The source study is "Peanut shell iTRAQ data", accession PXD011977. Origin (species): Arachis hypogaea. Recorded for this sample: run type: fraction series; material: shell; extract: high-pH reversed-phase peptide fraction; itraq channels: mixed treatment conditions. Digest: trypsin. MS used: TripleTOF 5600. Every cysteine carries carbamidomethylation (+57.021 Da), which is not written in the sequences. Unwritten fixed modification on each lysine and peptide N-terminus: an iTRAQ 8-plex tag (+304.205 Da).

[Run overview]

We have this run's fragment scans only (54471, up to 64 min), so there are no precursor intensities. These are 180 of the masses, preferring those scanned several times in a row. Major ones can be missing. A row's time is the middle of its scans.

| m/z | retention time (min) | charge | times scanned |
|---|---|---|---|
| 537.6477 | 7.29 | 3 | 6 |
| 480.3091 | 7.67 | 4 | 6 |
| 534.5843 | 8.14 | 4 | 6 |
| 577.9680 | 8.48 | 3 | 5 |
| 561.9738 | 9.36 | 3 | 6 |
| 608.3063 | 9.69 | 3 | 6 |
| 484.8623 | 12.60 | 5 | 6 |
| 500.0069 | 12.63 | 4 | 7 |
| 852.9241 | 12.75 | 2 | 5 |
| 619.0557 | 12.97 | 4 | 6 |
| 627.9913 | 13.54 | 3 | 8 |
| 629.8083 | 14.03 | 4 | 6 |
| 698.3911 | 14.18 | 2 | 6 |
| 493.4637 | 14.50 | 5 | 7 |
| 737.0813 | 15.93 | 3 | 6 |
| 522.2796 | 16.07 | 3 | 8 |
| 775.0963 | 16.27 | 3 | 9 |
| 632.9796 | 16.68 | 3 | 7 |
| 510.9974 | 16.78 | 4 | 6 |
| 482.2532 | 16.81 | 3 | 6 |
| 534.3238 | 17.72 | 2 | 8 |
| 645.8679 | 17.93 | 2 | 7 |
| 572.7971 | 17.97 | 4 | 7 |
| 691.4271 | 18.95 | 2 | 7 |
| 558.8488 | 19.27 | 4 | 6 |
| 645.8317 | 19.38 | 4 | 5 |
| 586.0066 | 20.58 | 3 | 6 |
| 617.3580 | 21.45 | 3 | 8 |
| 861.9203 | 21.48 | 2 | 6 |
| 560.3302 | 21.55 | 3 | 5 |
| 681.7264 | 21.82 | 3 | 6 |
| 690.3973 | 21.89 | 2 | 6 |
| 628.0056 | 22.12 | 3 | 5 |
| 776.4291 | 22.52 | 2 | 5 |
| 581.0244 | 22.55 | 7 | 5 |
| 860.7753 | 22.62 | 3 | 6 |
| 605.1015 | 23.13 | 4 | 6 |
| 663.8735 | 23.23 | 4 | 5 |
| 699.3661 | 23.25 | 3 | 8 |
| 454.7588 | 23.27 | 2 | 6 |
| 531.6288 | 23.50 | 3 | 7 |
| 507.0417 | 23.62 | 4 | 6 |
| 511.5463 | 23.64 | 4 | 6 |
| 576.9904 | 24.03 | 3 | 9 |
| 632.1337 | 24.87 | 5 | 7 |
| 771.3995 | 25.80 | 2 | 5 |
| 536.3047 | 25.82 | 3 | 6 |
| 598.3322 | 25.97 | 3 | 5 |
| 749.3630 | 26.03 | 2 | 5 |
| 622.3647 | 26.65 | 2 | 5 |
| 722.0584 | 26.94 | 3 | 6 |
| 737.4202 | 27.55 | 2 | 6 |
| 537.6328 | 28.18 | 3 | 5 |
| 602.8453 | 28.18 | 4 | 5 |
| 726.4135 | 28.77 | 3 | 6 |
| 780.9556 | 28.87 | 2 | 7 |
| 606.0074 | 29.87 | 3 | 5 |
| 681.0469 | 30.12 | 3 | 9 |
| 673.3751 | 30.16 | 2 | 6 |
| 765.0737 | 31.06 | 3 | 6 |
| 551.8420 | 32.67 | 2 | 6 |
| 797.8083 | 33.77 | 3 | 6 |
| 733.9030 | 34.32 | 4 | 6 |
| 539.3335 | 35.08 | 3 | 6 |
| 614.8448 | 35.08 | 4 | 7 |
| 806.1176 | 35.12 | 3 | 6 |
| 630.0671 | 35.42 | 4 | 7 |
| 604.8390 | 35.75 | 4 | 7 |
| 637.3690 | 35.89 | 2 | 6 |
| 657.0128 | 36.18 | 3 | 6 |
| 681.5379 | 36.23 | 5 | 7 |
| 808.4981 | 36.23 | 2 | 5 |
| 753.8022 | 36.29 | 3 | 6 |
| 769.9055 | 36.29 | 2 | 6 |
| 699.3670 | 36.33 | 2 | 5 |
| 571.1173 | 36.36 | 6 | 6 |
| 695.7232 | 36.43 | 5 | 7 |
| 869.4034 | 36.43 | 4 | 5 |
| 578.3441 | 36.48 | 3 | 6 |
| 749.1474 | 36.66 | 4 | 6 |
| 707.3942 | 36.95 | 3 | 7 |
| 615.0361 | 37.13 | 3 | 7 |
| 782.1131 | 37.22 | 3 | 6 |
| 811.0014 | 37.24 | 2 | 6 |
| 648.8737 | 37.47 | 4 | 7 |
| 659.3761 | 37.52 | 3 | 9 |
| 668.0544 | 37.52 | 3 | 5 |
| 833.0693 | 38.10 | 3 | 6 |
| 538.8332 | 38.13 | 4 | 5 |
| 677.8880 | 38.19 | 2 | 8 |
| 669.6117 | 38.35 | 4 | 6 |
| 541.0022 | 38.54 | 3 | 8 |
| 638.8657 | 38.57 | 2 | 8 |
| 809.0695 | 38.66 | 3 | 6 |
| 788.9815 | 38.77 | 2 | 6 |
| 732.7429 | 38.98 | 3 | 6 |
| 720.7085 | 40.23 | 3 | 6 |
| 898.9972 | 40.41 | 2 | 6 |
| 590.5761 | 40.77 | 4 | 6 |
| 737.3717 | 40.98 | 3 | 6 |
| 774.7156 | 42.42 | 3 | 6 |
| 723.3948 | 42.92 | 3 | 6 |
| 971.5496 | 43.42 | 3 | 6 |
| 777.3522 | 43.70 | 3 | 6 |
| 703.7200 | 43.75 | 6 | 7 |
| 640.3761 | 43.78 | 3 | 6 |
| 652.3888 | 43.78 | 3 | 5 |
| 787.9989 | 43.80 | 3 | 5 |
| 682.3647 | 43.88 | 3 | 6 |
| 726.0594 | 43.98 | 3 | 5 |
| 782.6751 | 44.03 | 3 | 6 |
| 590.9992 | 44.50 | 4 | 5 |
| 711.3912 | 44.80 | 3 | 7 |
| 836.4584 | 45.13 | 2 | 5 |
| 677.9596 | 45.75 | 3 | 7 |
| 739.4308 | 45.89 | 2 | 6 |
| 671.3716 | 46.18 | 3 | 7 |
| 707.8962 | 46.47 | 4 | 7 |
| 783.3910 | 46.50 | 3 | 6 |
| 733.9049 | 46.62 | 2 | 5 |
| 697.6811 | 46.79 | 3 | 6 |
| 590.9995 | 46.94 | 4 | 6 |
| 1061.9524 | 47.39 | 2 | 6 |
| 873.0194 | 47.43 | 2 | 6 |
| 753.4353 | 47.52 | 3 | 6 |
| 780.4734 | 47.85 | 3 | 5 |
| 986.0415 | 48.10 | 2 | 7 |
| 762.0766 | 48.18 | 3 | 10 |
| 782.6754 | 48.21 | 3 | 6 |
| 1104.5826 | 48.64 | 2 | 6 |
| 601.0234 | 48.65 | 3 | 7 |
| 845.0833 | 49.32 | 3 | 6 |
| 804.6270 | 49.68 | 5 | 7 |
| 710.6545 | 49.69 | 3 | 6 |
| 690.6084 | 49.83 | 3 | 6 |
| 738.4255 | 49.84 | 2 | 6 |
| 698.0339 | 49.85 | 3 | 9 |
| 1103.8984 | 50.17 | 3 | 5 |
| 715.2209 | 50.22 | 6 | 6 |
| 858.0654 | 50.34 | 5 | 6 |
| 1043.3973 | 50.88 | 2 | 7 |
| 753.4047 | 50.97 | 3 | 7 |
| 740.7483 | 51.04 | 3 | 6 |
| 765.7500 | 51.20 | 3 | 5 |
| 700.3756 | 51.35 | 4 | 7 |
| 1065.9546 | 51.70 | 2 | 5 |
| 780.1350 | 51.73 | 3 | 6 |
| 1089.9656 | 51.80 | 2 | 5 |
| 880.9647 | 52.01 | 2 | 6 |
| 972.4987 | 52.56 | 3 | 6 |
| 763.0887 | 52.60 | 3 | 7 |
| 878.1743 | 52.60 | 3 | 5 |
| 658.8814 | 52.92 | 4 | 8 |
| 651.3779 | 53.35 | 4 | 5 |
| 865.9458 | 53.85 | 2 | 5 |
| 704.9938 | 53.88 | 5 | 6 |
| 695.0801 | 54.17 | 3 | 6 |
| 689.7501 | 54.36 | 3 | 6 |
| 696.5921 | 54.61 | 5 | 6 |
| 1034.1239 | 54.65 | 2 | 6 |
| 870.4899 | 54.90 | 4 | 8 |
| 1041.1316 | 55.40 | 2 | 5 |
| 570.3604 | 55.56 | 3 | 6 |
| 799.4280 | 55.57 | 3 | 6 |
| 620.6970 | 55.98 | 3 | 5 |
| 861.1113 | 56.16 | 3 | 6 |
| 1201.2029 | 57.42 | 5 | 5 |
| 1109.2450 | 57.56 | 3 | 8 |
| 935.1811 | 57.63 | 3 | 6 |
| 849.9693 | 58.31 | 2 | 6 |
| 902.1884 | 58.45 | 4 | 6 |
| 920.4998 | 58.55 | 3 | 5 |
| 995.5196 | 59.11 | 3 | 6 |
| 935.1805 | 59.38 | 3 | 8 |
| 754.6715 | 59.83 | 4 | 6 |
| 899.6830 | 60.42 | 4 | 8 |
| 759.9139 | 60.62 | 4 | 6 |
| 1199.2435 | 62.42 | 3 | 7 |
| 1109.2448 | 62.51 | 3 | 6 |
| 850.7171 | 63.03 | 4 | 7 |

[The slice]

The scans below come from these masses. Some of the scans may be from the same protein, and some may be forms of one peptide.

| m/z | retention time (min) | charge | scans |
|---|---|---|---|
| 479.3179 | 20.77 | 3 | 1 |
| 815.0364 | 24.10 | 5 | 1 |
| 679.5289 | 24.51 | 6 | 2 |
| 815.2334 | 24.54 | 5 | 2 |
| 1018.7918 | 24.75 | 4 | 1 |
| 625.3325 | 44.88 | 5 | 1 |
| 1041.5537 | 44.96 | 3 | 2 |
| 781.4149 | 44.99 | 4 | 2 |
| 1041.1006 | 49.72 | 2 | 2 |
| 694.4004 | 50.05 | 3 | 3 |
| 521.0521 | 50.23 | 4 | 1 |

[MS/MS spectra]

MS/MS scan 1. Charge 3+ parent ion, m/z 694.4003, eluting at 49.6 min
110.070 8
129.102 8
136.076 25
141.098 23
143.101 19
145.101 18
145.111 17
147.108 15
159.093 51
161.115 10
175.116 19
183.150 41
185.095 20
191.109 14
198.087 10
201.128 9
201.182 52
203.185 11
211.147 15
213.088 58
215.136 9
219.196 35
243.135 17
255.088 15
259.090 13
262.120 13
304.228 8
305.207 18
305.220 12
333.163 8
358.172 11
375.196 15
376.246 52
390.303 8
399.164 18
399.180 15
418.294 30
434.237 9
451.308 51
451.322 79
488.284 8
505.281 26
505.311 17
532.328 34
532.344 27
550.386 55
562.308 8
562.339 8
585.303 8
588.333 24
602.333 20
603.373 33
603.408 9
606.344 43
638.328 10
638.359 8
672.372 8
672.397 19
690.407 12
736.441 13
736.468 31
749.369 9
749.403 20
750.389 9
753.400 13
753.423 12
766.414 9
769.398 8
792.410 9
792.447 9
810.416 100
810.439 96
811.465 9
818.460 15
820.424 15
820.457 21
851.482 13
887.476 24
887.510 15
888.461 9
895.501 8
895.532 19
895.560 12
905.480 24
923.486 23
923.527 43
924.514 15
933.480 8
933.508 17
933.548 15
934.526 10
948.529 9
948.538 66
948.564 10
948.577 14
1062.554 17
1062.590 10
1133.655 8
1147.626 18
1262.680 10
Peak assignments: 451.322 is y1, 550.386 is y2, 736.468 is y3, 851.482 is y4, 948.538 is y5, 376.246 is b1, 606.344 is b3, 753.400 is b4, 810.439 is b5, 923.527 is b6, 1133.655 is b8, 588.333 is b3-H2O, 792.410 is b5-H2O, 159.093 is imm. W
Rank 1: AETFGIPIPDWVK
Reliability: 99%
Another precursor seems to contribute: LNASQSLELAFNIAER (3+, m/z 694.05): 488.284 is y4, 532.344 is b2, 690.407 is b4, 1062.554 is y9, 1147.626 is b8, 1262.680 is y11

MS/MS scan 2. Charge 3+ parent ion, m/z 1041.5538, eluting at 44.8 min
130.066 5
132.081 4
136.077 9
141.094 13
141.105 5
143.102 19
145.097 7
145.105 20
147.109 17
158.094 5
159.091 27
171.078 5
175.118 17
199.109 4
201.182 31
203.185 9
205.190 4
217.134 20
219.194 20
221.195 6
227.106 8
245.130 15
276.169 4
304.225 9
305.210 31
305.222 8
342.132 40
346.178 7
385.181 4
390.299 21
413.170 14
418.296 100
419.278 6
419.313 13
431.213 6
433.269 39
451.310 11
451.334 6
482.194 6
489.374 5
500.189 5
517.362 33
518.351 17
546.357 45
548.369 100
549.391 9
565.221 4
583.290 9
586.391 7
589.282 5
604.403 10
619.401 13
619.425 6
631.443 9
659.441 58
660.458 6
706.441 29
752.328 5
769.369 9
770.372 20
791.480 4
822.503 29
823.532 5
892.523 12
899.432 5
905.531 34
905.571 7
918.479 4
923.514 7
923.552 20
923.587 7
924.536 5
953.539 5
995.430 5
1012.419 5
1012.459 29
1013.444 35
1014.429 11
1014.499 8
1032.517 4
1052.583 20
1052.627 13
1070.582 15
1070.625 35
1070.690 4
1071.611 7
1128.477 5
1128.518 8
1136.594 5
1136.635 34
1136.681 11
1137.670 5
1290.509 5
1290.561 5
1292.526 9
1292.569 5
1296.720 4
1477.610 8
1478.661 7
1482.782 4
Peak assignments: 451.310 is y1, 548.369 is y2, 619.401 is y3, 706.441 is y4, 892.523 is y5, 1136.635 is y7, 433.269 is b1, 546.357 is b2, 659.441 is b3, 822.503 is b4, 923.552 is b5, 1070.625 is b6, 1296.720 is b8, 1482.782 is b10, 905.531 is b5-H2O, 1052.627 is b6-H2O, 518.351 is a2, 631.443 is a3, 342.132 is int. PED, 346.178 is int. TFP, 413.170 is int. PEDA, 589.282 is int. PFWSA, 136.077 is imm. Y, 159.091 is imm. W
Rank 1: QLIYTFPEDASTSTGAPFWSAPK
Reliability: 99%

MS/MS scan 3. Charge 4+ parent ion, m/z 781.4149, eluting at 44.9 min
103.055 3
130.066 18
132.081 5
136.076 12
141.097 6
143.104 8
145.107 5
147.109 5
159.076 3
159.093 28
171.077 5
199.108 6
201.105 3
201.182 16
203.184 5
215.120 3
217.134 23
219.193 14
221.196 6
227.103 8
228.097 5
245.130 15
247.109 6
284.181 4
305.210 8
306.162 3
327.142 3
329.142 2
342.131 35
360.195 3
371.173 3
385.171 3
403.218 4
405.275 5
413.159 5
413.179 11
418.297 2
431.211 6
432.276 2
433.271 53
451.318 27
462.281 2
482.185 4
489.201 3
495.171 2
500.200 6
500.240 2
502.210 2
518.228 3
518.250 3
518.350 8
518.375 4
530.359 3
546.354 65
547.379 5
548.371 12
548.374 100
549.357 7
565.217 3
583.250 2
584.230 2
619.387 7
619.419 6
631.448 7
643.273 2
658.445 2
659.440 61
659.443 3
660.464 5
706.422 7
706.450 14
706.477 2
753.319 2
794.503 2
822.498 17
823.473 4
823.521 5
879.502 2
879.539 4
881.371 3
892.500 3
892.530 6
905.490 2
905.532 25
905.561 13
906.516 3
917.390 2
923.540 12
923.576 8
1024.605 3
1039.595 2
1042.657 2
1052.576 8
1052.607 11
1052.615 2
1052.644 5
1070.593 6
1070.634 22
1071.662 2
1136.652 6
The same neutral mass as scan 2, in a different charge state and at about the same time. Shared peaks include scan 2's b4, b5, b6, y1, y2, y4, y5 and y7.
Peak assignments: 451.318 is y1, 548.371 is y2, 619.419 is y3, 706.450 is y4, 892.530 is y5, 1039.595 is y6, 1136.652 is y7, 433.271 is b1, 546.354 is b2, 659.440 is b3, 822.498 is b4, 923.540 is b5, 1070.634 is b6, 530.359 is y2-H2O, 905.532 is b5-H2O, 906.516 is b5-NH3, 1052.607 is b6-H2O, 405.275 is a1, 518.350 is a2, 631.448 is a3, 794.503 is a4, 159.076 is int. AS, 199.108 is int. PE-CO, 217.134 is int. FP-CO, 227.103 is int. PE, 245.130 is int. FP, 342.131 is int. PED, 431.211 is int. PFW, 489.201 is int. FPED, 500.200 is int. PEDAS, 136.076 is imm. Y, 159.093 is imm. W, 305.210 is whole tag
Rank 1: QLIYTFPEDASTSTGAPFWSAPK
Reliability: 99%

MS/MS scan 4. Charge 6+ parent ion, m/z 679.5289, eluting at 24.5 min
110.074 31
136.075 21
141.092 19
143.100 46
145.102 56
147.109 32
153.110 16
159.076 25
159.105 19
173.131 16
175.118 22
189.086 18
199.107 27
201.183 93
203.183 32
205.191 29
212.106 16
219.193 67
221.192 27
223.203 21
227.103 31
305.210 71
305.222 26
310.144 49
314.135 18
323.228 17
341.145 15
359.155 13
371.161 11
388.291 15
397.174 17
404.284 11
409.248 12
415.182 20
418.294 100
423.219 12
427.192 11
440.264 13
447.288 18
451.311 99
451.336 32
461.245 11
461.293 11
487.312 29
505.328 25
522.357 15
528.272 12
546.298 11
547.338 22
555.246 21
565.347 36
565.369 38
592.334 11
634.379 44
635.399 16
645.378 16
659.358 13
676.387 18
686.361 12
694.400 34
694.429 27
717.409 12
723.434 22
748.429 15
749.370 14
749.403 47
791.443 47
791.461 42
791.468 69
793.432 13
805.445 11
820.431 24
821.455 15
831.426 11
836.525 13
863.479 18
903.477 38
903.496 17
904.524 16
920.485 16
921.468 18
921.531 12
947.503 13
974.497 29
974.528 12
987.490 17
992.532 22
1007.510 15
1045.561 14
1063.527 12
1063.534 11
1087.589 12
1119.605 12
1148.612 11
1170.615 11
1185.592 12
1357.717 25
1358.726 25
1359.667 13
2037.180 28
Peak assignments: 451.311 is y1, 565.369 is y2, 694.400 is y3, 791.461 is y4, 920.485 is y5, 418.294 is b1, 505.328 is b2, 634.379 is b3, 749.403 is b4, 820.431 is b5, 921.468 is b6, 992.532 is b7, 1119.605 is b16^2, 676.387 is y3-H2O, 487.312 is b2-H2O, 903.477 is b6-H2O, 974.497 is b7-H2O, 1045.561 is b8-H2O, 314.135 is int. PSE, 341.145 is int. PEN, 359.155 is int. N(deam)ATA, 415.182 is int. PSET, 305.210 is whole tag
Rank 1: LSEN(deam)ATAAASIEVENKPSETSAIASAEPENK
Reliability: 90%

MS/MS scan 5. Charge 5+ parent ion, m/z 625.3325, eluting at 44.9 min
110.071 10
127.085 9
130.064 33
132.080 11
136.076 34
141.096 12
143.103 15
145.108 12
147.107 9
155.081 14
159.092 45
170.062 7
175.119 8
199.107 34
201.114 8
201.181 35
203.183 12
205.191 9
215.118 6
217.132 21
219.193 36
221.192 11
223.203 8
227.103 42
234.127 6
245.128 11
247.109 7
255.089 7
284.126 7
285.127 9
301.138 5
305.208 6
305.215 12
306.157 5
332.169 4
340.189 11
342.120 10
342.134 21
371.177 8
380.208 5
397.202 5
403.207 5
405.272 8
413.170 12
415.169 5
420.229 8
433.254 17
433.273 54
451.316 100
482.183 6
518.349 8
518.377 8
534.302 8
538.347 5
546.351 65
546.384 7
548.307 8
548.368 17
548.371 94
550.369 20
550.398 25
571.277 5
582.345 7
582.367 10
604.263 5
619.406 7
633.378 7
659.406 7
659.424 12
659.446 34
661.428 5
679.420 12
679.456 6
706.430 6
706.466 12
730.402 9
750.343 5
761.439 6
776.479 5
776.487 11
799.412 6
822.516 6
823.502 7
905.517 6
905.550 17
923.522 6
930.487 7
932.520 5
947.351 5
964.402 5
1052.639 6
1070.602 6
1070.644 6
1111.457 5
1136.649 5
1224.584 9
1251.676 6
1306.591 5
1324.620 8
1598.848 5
The same neutral mass as scan 3, at another charge and at about the same time. Recurring here: scan 3's b1, b2, b3, b4, y1, y2, y3 and y7.
Peak assignments: 451.316 is y1, 548.371 is y2, 619.406 is y3, 706.430 is y4, 1136.649 is y7, 433.273 is b1, 546.351 is b2, 659.446 is b3, 822.516 is b4, 1070.602 is b6, 905.550 is b5-H2O, 405.272 is a1, 136.076 is imm. Y, 159.092 is imm. W
Rank 1: QLIYTFPEDASTSTGAPFWSAPK
Reliability: 90%

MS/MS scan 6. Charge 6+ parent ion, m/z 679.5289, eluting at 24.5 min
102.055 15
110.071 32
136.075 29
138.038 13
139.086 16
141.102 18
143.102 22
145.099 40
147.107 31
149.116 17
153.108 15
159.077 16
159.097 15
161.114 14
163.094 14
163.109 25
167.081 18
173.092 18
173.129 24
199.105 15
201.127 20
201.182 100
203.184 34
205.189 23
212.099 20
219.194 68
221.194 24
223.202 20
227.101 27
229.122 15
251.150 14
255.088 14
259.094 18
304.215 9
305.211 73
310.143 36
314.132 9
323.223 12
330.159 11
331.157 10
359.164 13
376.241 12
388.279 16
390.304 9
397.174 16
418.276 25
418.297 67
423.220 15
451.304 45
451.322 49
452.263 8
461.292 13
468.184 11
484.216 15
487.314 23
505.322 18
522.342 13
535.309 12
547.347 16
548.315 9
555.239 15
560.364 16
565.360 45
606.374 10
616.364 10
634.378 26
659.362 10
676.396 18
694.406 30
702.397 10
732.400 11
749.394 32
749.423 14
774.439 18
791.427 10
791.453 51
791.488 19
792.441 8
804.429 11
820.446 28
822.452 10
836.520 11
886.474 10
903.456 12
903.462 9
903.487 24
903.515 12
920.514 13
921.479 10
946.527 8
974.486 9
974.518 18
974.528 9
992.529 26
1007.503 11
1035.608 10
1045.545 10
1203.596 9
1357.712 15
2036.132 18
The same precursor as scan 4 and at about the same time. The peaks in common include that scan's b4, b5, b6, b7, y1, y2, y3 and y4.
Peak assignments: 451.322 is y1, 565.360 is y2, 694.406 is y3, 791.453 is y4, 920.514 is y5, 418.297 is b1, 505.322 is b2, 634.378 is b3, 749.394 is b4, 820.446 is b5, 921.479 is b6, 992.529 is b7, 676.396 is y3-H2O, 774.439 is y4-NH3, 487.314 is b2-H2O, 616.364 is b3-H2O, 903.462 is b6-H2O, 974.518 is b7-H2O, 1045.545 is b8-H2O, 1203.596 is b10-H2O, 390.304 is a1, 606.374 is a3, 792.441 is a5, 102.055 is imm. E, 305.211 is whole tag
Rank 1: LSEN(deam)ATAAASIEVENKPSETSAIASAEPENK
Reliability: 90%

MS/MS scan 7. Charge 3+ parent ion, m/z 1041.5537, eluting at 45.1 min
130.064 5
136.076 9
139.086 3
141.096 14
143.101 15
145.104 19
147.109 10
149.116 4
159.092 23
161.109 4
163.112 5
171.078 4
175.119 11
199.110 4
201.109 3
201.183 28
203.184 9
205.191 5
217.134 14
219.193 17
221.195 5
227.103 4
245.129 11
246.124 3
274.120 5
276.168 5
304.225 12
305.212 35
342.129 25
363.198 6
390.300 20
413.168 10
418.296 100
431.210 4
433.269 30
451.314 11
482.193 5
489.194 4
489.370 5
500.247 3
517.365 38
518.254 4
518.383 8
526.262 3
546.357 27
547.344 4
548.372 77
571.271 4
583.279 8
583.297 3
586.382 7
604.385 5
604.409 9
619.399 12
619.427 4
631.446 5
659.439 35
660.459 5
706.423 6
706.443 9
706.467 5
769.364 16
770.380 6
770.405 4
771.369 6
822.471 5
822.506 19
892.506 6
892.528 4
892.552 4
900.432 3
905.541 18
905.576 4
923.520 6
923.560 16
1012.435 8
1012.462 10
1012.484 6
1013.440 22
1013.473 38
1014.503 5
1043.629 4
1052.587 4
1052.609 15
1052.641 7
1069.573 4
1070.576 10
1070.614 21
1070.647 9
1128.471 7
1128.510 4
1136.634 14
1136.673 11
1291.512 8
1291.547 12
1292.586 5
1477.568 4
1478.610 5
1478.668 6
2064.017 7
The same precursor as scan 2 and at about the same time. Recurring here: scan 2's b5, b6, y1, y2, y3, y4, y5 and y7.
Peak assignments: 451.314 is y1, 548.372 is y2, 619.399 is y3, 706.443 is y4, 892.528 is y5, 1136.634 is y7, 433.269 is b1, 546.357 is b2, 659.439 is b3, 822.506 is b4, 923.560 is b5, 1070.614 is b6, 905.541 is b5-H2O, 1052.609 is b6-H2O, 631.446 is a3, 342.129 is int. PED, 413.168 is int. PEDA, 431.210 is int. PFW, 136.076 is imm. Y, 159.092 is imm. W, 305.212 is whole tag
Rank 1: QLIYTFPEDASTSTGAPFWSAPK
Reliability: 99%

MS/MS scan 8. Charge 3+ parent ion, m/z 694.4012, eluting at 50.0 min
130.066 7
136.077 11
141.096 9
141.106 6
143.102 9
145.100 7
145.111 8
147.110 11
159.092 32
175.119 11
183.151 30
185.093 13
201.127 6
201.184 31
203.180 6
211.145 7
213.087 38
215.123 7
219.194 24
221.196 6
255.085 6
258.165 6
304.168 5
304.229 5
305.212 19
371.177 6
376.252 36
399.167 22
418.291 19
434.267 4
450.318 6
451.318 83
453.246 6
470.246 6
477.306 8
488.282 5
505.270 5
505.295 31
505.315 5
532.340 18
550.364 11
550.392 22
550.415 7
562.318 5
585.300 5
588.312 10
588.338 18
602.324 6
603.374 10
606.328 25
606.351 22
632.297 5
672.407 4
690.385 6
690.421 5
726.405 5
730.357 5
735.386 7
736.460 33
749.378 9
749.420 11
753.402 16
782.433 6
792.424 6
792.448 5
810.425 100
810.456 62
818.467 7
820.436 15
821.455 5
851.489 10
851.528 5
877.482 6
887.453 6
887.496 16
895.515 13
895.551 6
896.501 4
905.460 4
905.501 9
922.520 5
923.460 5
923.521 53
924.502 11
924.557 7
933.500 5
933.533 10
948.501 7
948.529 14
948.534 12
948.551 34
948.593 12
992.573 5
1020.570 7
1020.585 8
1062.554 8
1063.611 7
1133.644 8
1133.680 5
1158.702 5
The same precursor as scan 1 and at about the same time. Shared peaks include scan 1's b5, b6, b8, y1, y2, y3, y4 and y5.
Peak assignments: 451.318 is y1, 550.392 is y2, 736.460 is y3, 851.489 is y4, 948.551 is y5, 1158.702 is y7, 376.252 is b1, 505.295 is b2, 606.351 is b3, 753.402 is b4, 810.425 is b5, 923.521 is b6, 1020.570 is b7, 1133.644 is b8, 588.338 is b3-H2O, 735.386 is b4-H2O, 792.424 is b5-H2O, 905.501 is b6-H2O, 477.306 is a2, 782.433 is a5, 992.573 is a7, 183.151 is int. IP-CO, 185.093 is int. PD-CO, 211.145 is int. IP, 213.087 is int. PD, 399.167 is int. PDW, 159.092 is imm. W, 305.212 is whole tag
Rank 1: AETFGIPIPDWVK
Reliability: 99%

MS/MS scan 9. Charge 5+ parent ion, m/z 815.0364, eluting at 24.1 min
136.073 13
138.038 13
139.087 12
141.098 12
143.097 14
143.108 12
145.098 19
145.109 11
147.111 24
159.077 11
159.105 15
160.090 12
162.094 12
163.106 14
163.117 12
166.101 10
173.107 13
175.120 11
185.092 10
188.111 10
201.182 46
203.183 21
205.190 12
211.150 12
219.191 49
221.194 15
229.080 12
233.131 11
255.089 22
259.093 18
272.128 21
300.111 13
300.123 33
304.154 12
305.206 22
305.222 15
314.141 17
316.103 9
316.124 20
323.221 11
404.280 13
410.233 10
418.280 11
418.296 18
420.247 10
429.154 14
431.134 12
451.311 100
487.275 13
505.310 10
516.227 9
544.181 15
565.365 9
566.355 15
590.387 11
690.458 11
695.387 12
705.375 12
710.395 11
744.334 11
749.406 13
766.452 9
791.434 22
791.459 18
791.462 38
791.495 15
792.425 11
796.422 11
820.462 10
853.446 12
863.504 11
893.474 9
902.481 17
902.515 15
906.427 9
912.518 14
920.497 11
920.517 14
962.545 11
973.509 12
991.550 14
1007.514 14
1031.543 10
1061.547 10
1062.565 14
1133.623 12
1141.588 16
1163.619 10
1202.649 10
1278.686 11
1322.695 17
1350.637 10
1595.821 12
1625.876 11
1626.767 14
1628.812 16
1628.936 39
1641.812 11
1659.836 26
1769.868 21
Relative to scan 4, this peptide measures about 0.98 Da lighter. The peaks in common include that scan's b1, y1, y2 and y4. Moved by the same mass: that scan's b6 to 920.497, b7 to 991.550.
Peak assignments: 451.311 is y1, 565.365 is y2, 791.459 is y4, 418.296 is b1, 920.497 is b6, 991.550 is b7, 1062.565 is b8, 1133.623 is b9, 487.275 is y6-H2O^2, 1061.547 is y7-NH3, 902.481 is b6-H2O, 973.509 is b7-H2O, 1202.649 is b10-H2O
Rank 1: LSENATAAASIEVENKPSETSAIASAEPENK
Reliability: 90%

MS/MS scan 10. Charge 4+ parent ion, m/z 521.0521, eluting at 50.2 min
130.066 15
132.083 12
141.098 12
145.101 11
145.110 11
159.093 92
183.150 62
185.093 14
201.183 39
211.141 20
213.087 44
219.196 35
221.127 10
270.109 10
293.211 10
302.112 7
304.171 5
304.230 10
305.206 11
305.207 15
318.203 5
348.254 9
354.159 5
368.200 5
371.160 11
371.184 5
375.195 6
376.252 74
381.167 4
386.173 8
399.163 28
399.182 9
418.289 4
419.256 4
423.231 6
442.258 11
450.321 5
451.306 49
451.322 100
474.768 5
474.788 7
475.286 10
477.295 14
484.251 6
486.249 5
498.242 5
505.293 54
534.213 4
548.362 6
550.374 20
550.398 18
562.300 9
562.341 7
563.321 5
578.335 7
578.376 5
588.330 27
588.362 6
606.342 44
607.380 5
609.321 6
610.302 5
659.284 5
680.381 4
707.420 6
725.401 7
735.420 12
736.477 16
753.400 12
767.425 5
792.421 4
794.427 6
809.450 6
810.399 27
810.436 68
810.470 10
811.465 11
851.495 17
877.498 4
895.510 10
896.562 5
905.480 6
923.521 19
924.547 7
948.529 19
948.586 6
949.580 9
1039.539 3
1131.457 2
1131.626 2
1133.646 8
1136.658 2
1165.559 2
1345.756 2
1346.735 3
The same neutral mass as scan 1, in a different charge state. The peaks in common include scan 1's b5, b6, b8, y1, y2, y3, y4 and y5.
Peak assignments: 451.322 is y1, 550.398 is y2, 736.477 is y3, 851.495 is y4, 948.529 is y5, 474.768 is y5^2, 376.252 is b1, 505.293 is b2, 606.342 is b3, 753.400 is b4, 810.436 is b5, 923.521 is b6, 1133.646 is b8, 1345.756 is b10, 588.330 is b3-H2O, 792.421 is b5-H2O, 348.254 is a1, 477.295 is a2, 578.335 is a3, 185.093 is int. PD-CO, 213.087 is int. PD, 159.093 is imm. W
Rank 1: AETFGIPIPDWVK
Reliability: 99%

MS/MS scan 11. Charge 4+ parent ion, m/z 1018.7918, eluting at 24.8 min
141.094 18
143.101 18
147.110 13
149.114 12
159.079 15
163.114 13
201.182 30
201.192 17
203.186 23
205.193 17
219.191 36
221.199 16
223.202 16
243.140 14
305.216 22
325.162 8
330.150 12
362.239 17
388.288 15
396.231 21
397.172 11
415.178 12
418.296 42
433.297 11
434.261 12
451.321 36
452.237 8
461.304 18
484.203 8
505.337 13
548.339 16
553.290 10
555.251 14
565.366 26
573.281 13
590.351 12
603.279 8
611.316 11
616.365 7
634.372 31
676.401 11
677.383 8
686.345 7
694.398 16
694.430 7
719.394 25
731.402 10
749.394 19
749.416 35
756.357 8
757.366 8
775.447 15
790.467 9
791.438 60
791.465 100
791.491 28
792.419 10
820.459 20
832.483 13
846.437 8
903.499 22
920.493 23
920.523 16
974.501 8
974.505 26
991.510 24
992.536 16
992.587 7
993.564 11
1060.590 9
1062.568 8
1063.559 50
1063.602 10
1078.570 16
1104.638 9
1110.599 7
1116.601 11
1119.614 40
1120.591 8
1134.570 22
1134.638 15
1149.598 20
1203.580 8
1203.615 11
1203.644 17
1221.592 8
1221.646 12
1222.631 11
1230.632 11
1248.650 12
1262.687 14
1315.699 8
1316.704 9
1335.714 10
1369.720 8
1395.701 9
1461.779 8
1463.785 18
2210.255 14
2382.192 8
Same neutral mass as scan 4, at another charge and at about the same time. Shared peaks include that scan's b4, b7, b16^2, y1, y2, y3, y4 and y5.
Peak assignments: 451.321 is y1, 565.366 is y2, 694.398 is y3, 791.465 is y4, 396.231 is y4^2, 920.493 is y5, 1078.570 is y7, 1149.598 is y8, 1262.687 is y9, 1369.720 is y20^2, 418.296 is b1, 505.337 is b2, 634.372 is b3, 749.394 is b4, 992.536 is b7, 1063.559 is b8, 1221.646 is b10, 1119.614 is b16^2, 548.339 is y2-NH3, 676.401 is y3-H2O, 677.383 is y3-NH3, 452.237 is y5-NH3^2, 1315.699 is y10-H2O, 616.365 is b3-H2O, 731.402 is b4-H2O, 974.505 is b7-H2O, 1116.601 is b9-H2O, 1203.615 is b10-H2O, 1316.704 is b11-H2O, 1110.599 is b16-H2O^2
Rank 1: LSEN(deam)ATAAASIEVENKPSETSAIASAEPENK
Reliability: 99%

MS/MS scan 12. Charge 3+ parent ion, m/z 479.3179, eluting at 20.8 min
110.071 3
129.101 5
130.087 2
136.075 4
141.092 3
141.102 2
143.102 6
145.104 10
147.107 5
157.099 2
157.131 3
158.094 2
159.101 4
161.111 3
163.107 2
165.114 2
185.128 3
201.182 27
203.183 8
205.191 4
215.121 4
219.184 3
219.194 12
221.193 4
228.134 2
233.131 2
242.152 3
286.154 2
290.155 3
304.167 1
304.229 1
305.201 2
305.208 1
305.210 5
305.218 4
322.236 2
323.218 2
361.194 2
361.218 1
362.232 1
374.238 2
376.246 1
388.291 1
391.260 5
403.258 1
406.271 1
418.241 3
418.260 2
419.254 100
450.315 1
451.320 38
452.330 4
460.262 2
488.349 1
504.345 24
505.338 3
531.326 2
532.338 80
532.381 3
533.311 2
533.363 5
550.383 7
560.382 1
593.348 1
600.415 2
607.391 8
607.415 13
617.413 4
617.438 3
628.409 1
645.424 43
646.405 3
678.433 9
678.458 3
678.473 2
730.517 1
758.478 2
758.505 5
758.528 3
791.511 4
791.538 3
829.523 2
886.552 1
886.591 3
Peak assignments: 451.320 is y1, 550.383 is y2, 607.415 is y3, 678.433 is y4, 791.538 is y5, 419.254 is b1, 532.338 is b2, 645.424 is b3, 758.505 is b4, 886.552 is b6, 533.363 is y2-NH3, 628.409 is b3-NH3, 391.260 is a1, 504.345 is a2, 617.438 is a3, 157.131 is int. LA-CO, 185.128 is int. LA, 228.134 is int. AGV, 305.210 is whole tag
Rank 1: NLILAGVK
Reliability: 99%

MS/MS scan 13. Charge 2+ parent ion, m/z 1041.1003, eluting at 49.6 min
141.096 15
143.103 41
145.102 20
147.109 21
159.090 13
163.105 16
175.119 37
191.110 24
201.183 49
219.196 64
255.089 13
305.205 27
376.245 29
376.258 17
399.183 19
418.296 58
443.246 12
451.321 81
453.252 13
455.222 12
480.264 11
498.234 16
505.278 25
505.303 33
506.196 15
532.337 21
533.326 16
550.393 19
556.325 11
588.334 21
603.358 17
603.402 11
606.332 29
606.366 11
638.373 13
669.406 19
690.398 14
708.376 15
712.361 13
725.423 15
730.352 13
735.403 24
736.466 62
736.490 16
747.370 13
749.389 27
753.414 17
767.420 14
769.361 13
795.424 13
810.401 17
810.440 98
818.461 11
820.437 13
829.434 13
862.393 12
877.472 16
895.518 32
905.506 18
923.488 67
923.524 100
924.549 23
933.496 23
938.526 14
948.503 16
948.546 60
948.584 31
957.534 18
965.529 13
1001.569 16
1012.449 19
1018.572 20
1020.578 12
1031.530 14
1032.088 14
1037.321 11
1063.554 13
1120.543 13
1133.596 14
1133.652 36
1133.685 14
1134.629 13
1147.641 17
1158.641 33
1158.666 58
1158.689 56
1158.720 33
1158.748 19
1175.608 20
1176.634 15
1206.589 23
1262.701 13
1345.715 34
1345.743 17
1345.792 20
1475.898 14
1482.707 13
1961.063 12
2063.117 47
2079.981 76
The same neutral mass as scan 8, at another charge and at about the same time. Recurring here: scan 8's b6, b7, b8, y1, y2, y3, y5 and y7.
Peak assignments: 451.321 is y1, 550.393 is y2, 736.466 is y3, 948.546 is y5, 1158.689 is y7, 376.245 is b1, 505.303 is b2, 606.332 is b3, 753.414 is b4, 810.440 is b5, 923.524 is b6, 1020.578 is b7, 1133.652 is b8, 1345.743 is b10, 588.334 is b3-H2O, 735.403 is b4-H2O, 905.506 is b6-H2O, 725.423 is a4, 1032.088 is p-H2O^2, 708.376 is int. PIPDWV, 159.090 is imm. W
Rank 1: AETFGIPIPDWVK
Reliability: 99%

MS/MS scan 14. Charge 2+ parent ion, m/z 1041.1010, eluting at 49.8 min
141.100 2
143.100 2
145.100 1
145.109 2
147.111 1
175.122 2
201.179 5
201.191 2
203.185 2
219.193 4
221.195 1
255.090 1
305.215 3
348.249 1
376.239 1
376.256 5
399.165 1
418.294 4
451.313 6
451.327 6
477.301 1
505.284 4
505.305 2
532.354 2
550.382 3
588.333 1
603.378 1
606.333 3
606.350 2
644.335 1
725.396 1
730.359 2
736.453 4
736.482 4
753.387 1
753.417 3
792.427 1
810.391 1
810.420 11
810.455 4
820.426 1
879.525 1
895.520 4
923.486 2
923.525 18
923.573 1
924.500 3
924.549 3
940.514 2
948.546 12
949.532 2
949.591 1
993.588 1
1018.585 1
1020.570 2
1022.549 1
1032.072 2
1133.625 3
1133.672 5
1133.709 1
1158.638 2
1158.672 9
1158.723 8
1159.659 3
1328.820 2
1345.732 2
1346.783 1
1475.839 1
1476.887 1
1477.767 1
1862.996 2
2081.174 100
Same precursor as scan 13 and at about the same time. Shared peaks include that scan's b7, b8, b10, y1, y2, y3, y5 and y7.
Peak assignments: 451.313 is y1, 550.382 is y2, 736.453 is y3, 948.546 is y5, 1158.672 is y7, 1475.839 is y10, 376.256 is b1, 505.284 is b2, 606.333 is b3, 753.417 is b4, 810.420 is b5, 923.525 is b6, 1020.570 is b7, 1133.672 is b8, 1345.732 is b10, 588.333 is b3-H2O, 792.427 is b5-H2O, 348.249 is a1, 477.301 is a2, 1032.072 is p-H2O^2, 2081.174 is p, 399.165 is int. PDW
Rank 1: AETFGIPIPDWVK
Reliability: 99%

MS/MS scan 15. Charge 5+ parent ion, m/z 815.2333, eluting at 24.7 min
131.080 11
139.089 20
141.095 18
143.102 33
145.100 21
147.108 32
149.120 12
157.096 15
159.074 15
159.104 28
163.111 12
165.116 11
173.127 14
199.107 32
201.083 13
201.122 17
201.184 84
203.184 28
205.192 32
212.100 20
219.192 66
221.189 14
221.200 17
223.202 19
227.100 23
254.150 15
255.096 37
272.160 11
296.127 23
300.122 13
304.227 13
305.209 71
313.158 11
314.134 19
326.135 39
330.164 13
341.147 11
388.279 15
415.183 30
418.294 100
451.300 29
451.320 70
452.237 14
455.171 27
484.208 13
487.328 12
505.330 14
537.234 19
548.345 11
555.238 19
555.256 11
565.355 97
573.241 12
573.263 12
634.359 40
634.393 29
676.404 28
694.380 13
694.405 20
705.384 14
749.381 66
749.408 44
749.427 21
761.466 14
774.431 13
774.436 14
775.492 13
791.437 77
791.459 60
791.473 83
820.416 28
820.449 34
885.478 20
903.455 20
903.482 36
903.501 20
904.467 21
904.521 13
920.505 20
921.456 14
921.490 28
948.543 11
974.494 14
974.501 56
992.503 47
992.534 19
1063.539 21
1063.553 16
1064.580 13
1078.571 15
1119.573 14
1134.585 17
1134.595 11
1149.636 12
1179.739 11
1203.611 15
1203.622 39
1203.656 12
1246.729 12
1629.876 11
The same neutral mass as scan 4, at another charge and at about the same time. Recurring here: that scan's b4, b5, b7, y1, y2, y3, y4 and y5.
Peak assignments: 451.320 is y1, 565.355 is y2, 694.405 is y3, 791.459 is y4, 920.505 is y5, 1078.571 is y7, 418.294 is b1, 505.330 is b2, 634.359 is b3, 749.408 is b4, 820.449 is b5, 921.490 is b6, 992.534 is b7, 1063.553 is b8, 1134.595 is b9, 548.345 is y2-NH3, 676.404 is y3-H2O, 774.431 is y4-NH3, 452.237 is y5-NH3^2, 487.328 is b2-H2O, 903.482 is b6-H2O, 904.467 is b6-NH3, 974.501 is b7-H2O, 1203.611 is b10-H2O, 254.150 is int. ASI-H2O, 272.160 is int. ASI, 296.127 is int. PSE-H2O, 314.134 is int. PSE, 341.147 is int. PEN, 415.183 is int. PSET
Rank 1: LSEN(deam)ATAAASIEVENKPSETSAIASAEPENK
Reliability: 98%

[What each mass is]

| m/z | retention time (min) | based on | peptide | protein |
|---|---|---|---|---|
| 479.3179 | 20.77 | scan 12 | NLILAGVK | E1 ubiquitin-activating enzyme (A0A445C6Y4) |
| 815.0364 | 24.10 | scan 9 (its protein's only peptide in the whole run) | LSENATAAASIEVENKPSETSAIASAEPENK | HMA domain-containing protein (A0A445AH09) (rests on one peptide) |
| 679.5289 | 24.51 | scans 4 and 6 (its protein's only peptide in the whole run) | LSEN(deam)ATAAASIEVENKPSETSAIASAEPENK | HMA domain-containing protein (A0A445AH09) (rests on one peptide) |
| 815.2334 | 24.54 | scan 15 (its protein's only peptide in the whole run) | LSEN(deam)ATAAASIEVENKPSETSAIASAEPENK | HMA domain-containing protein (A0A445AH09) (rests on one peptide) |
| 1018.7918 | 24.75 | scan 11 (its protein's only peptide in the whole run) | LSEN(deam)ATAAASIEVENKPSETSAIASAEPENK | HMA domain-containing protein (A0A445AH09) (rests on one peptide) |
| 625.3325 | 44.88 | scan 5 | QLIYTFPEDASTSTGAPFWSAPK | E1 ubiquitin-activating enzyme (A0A445C6Y4) |
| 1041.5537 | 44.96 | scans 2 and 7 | QLIYTFPEDASTSTGAPFWSAPK | E1 ubiquitin-activating enzyme (A0A445C6Y4) |
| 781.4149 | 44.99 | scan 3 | QLIYTFPEDASTSTGAPFWSAPK | E1 ubiquitin-activating enzyme (A0A445C6Y4) |
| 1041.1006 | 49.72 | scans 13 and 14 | AETFGIPIPDWVK | E1 ubiquitin-activating enzyme (A0A445C6Y4) |
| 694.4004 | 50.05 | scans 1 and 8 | AETFGIPIPDWVK | E1 ubiquitin-activating enzyme (A0A445C6Y4) |
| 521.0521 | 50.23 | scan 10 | AETFGIPIPDWVK | E1 ubiquitin-activating enzyme (A0A445C6Y4) |

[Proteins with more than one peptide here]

- Scans 1, 2, 3, 5, 7, 8, 10, 12, 13 and 14: 3 peptides of E1 ubiquitin-activating enzyme (Ahy_A07g032472, A0A445C6Y4). These scans cover residues 219-226, 855-877 and 904-916 of its 1186 residues.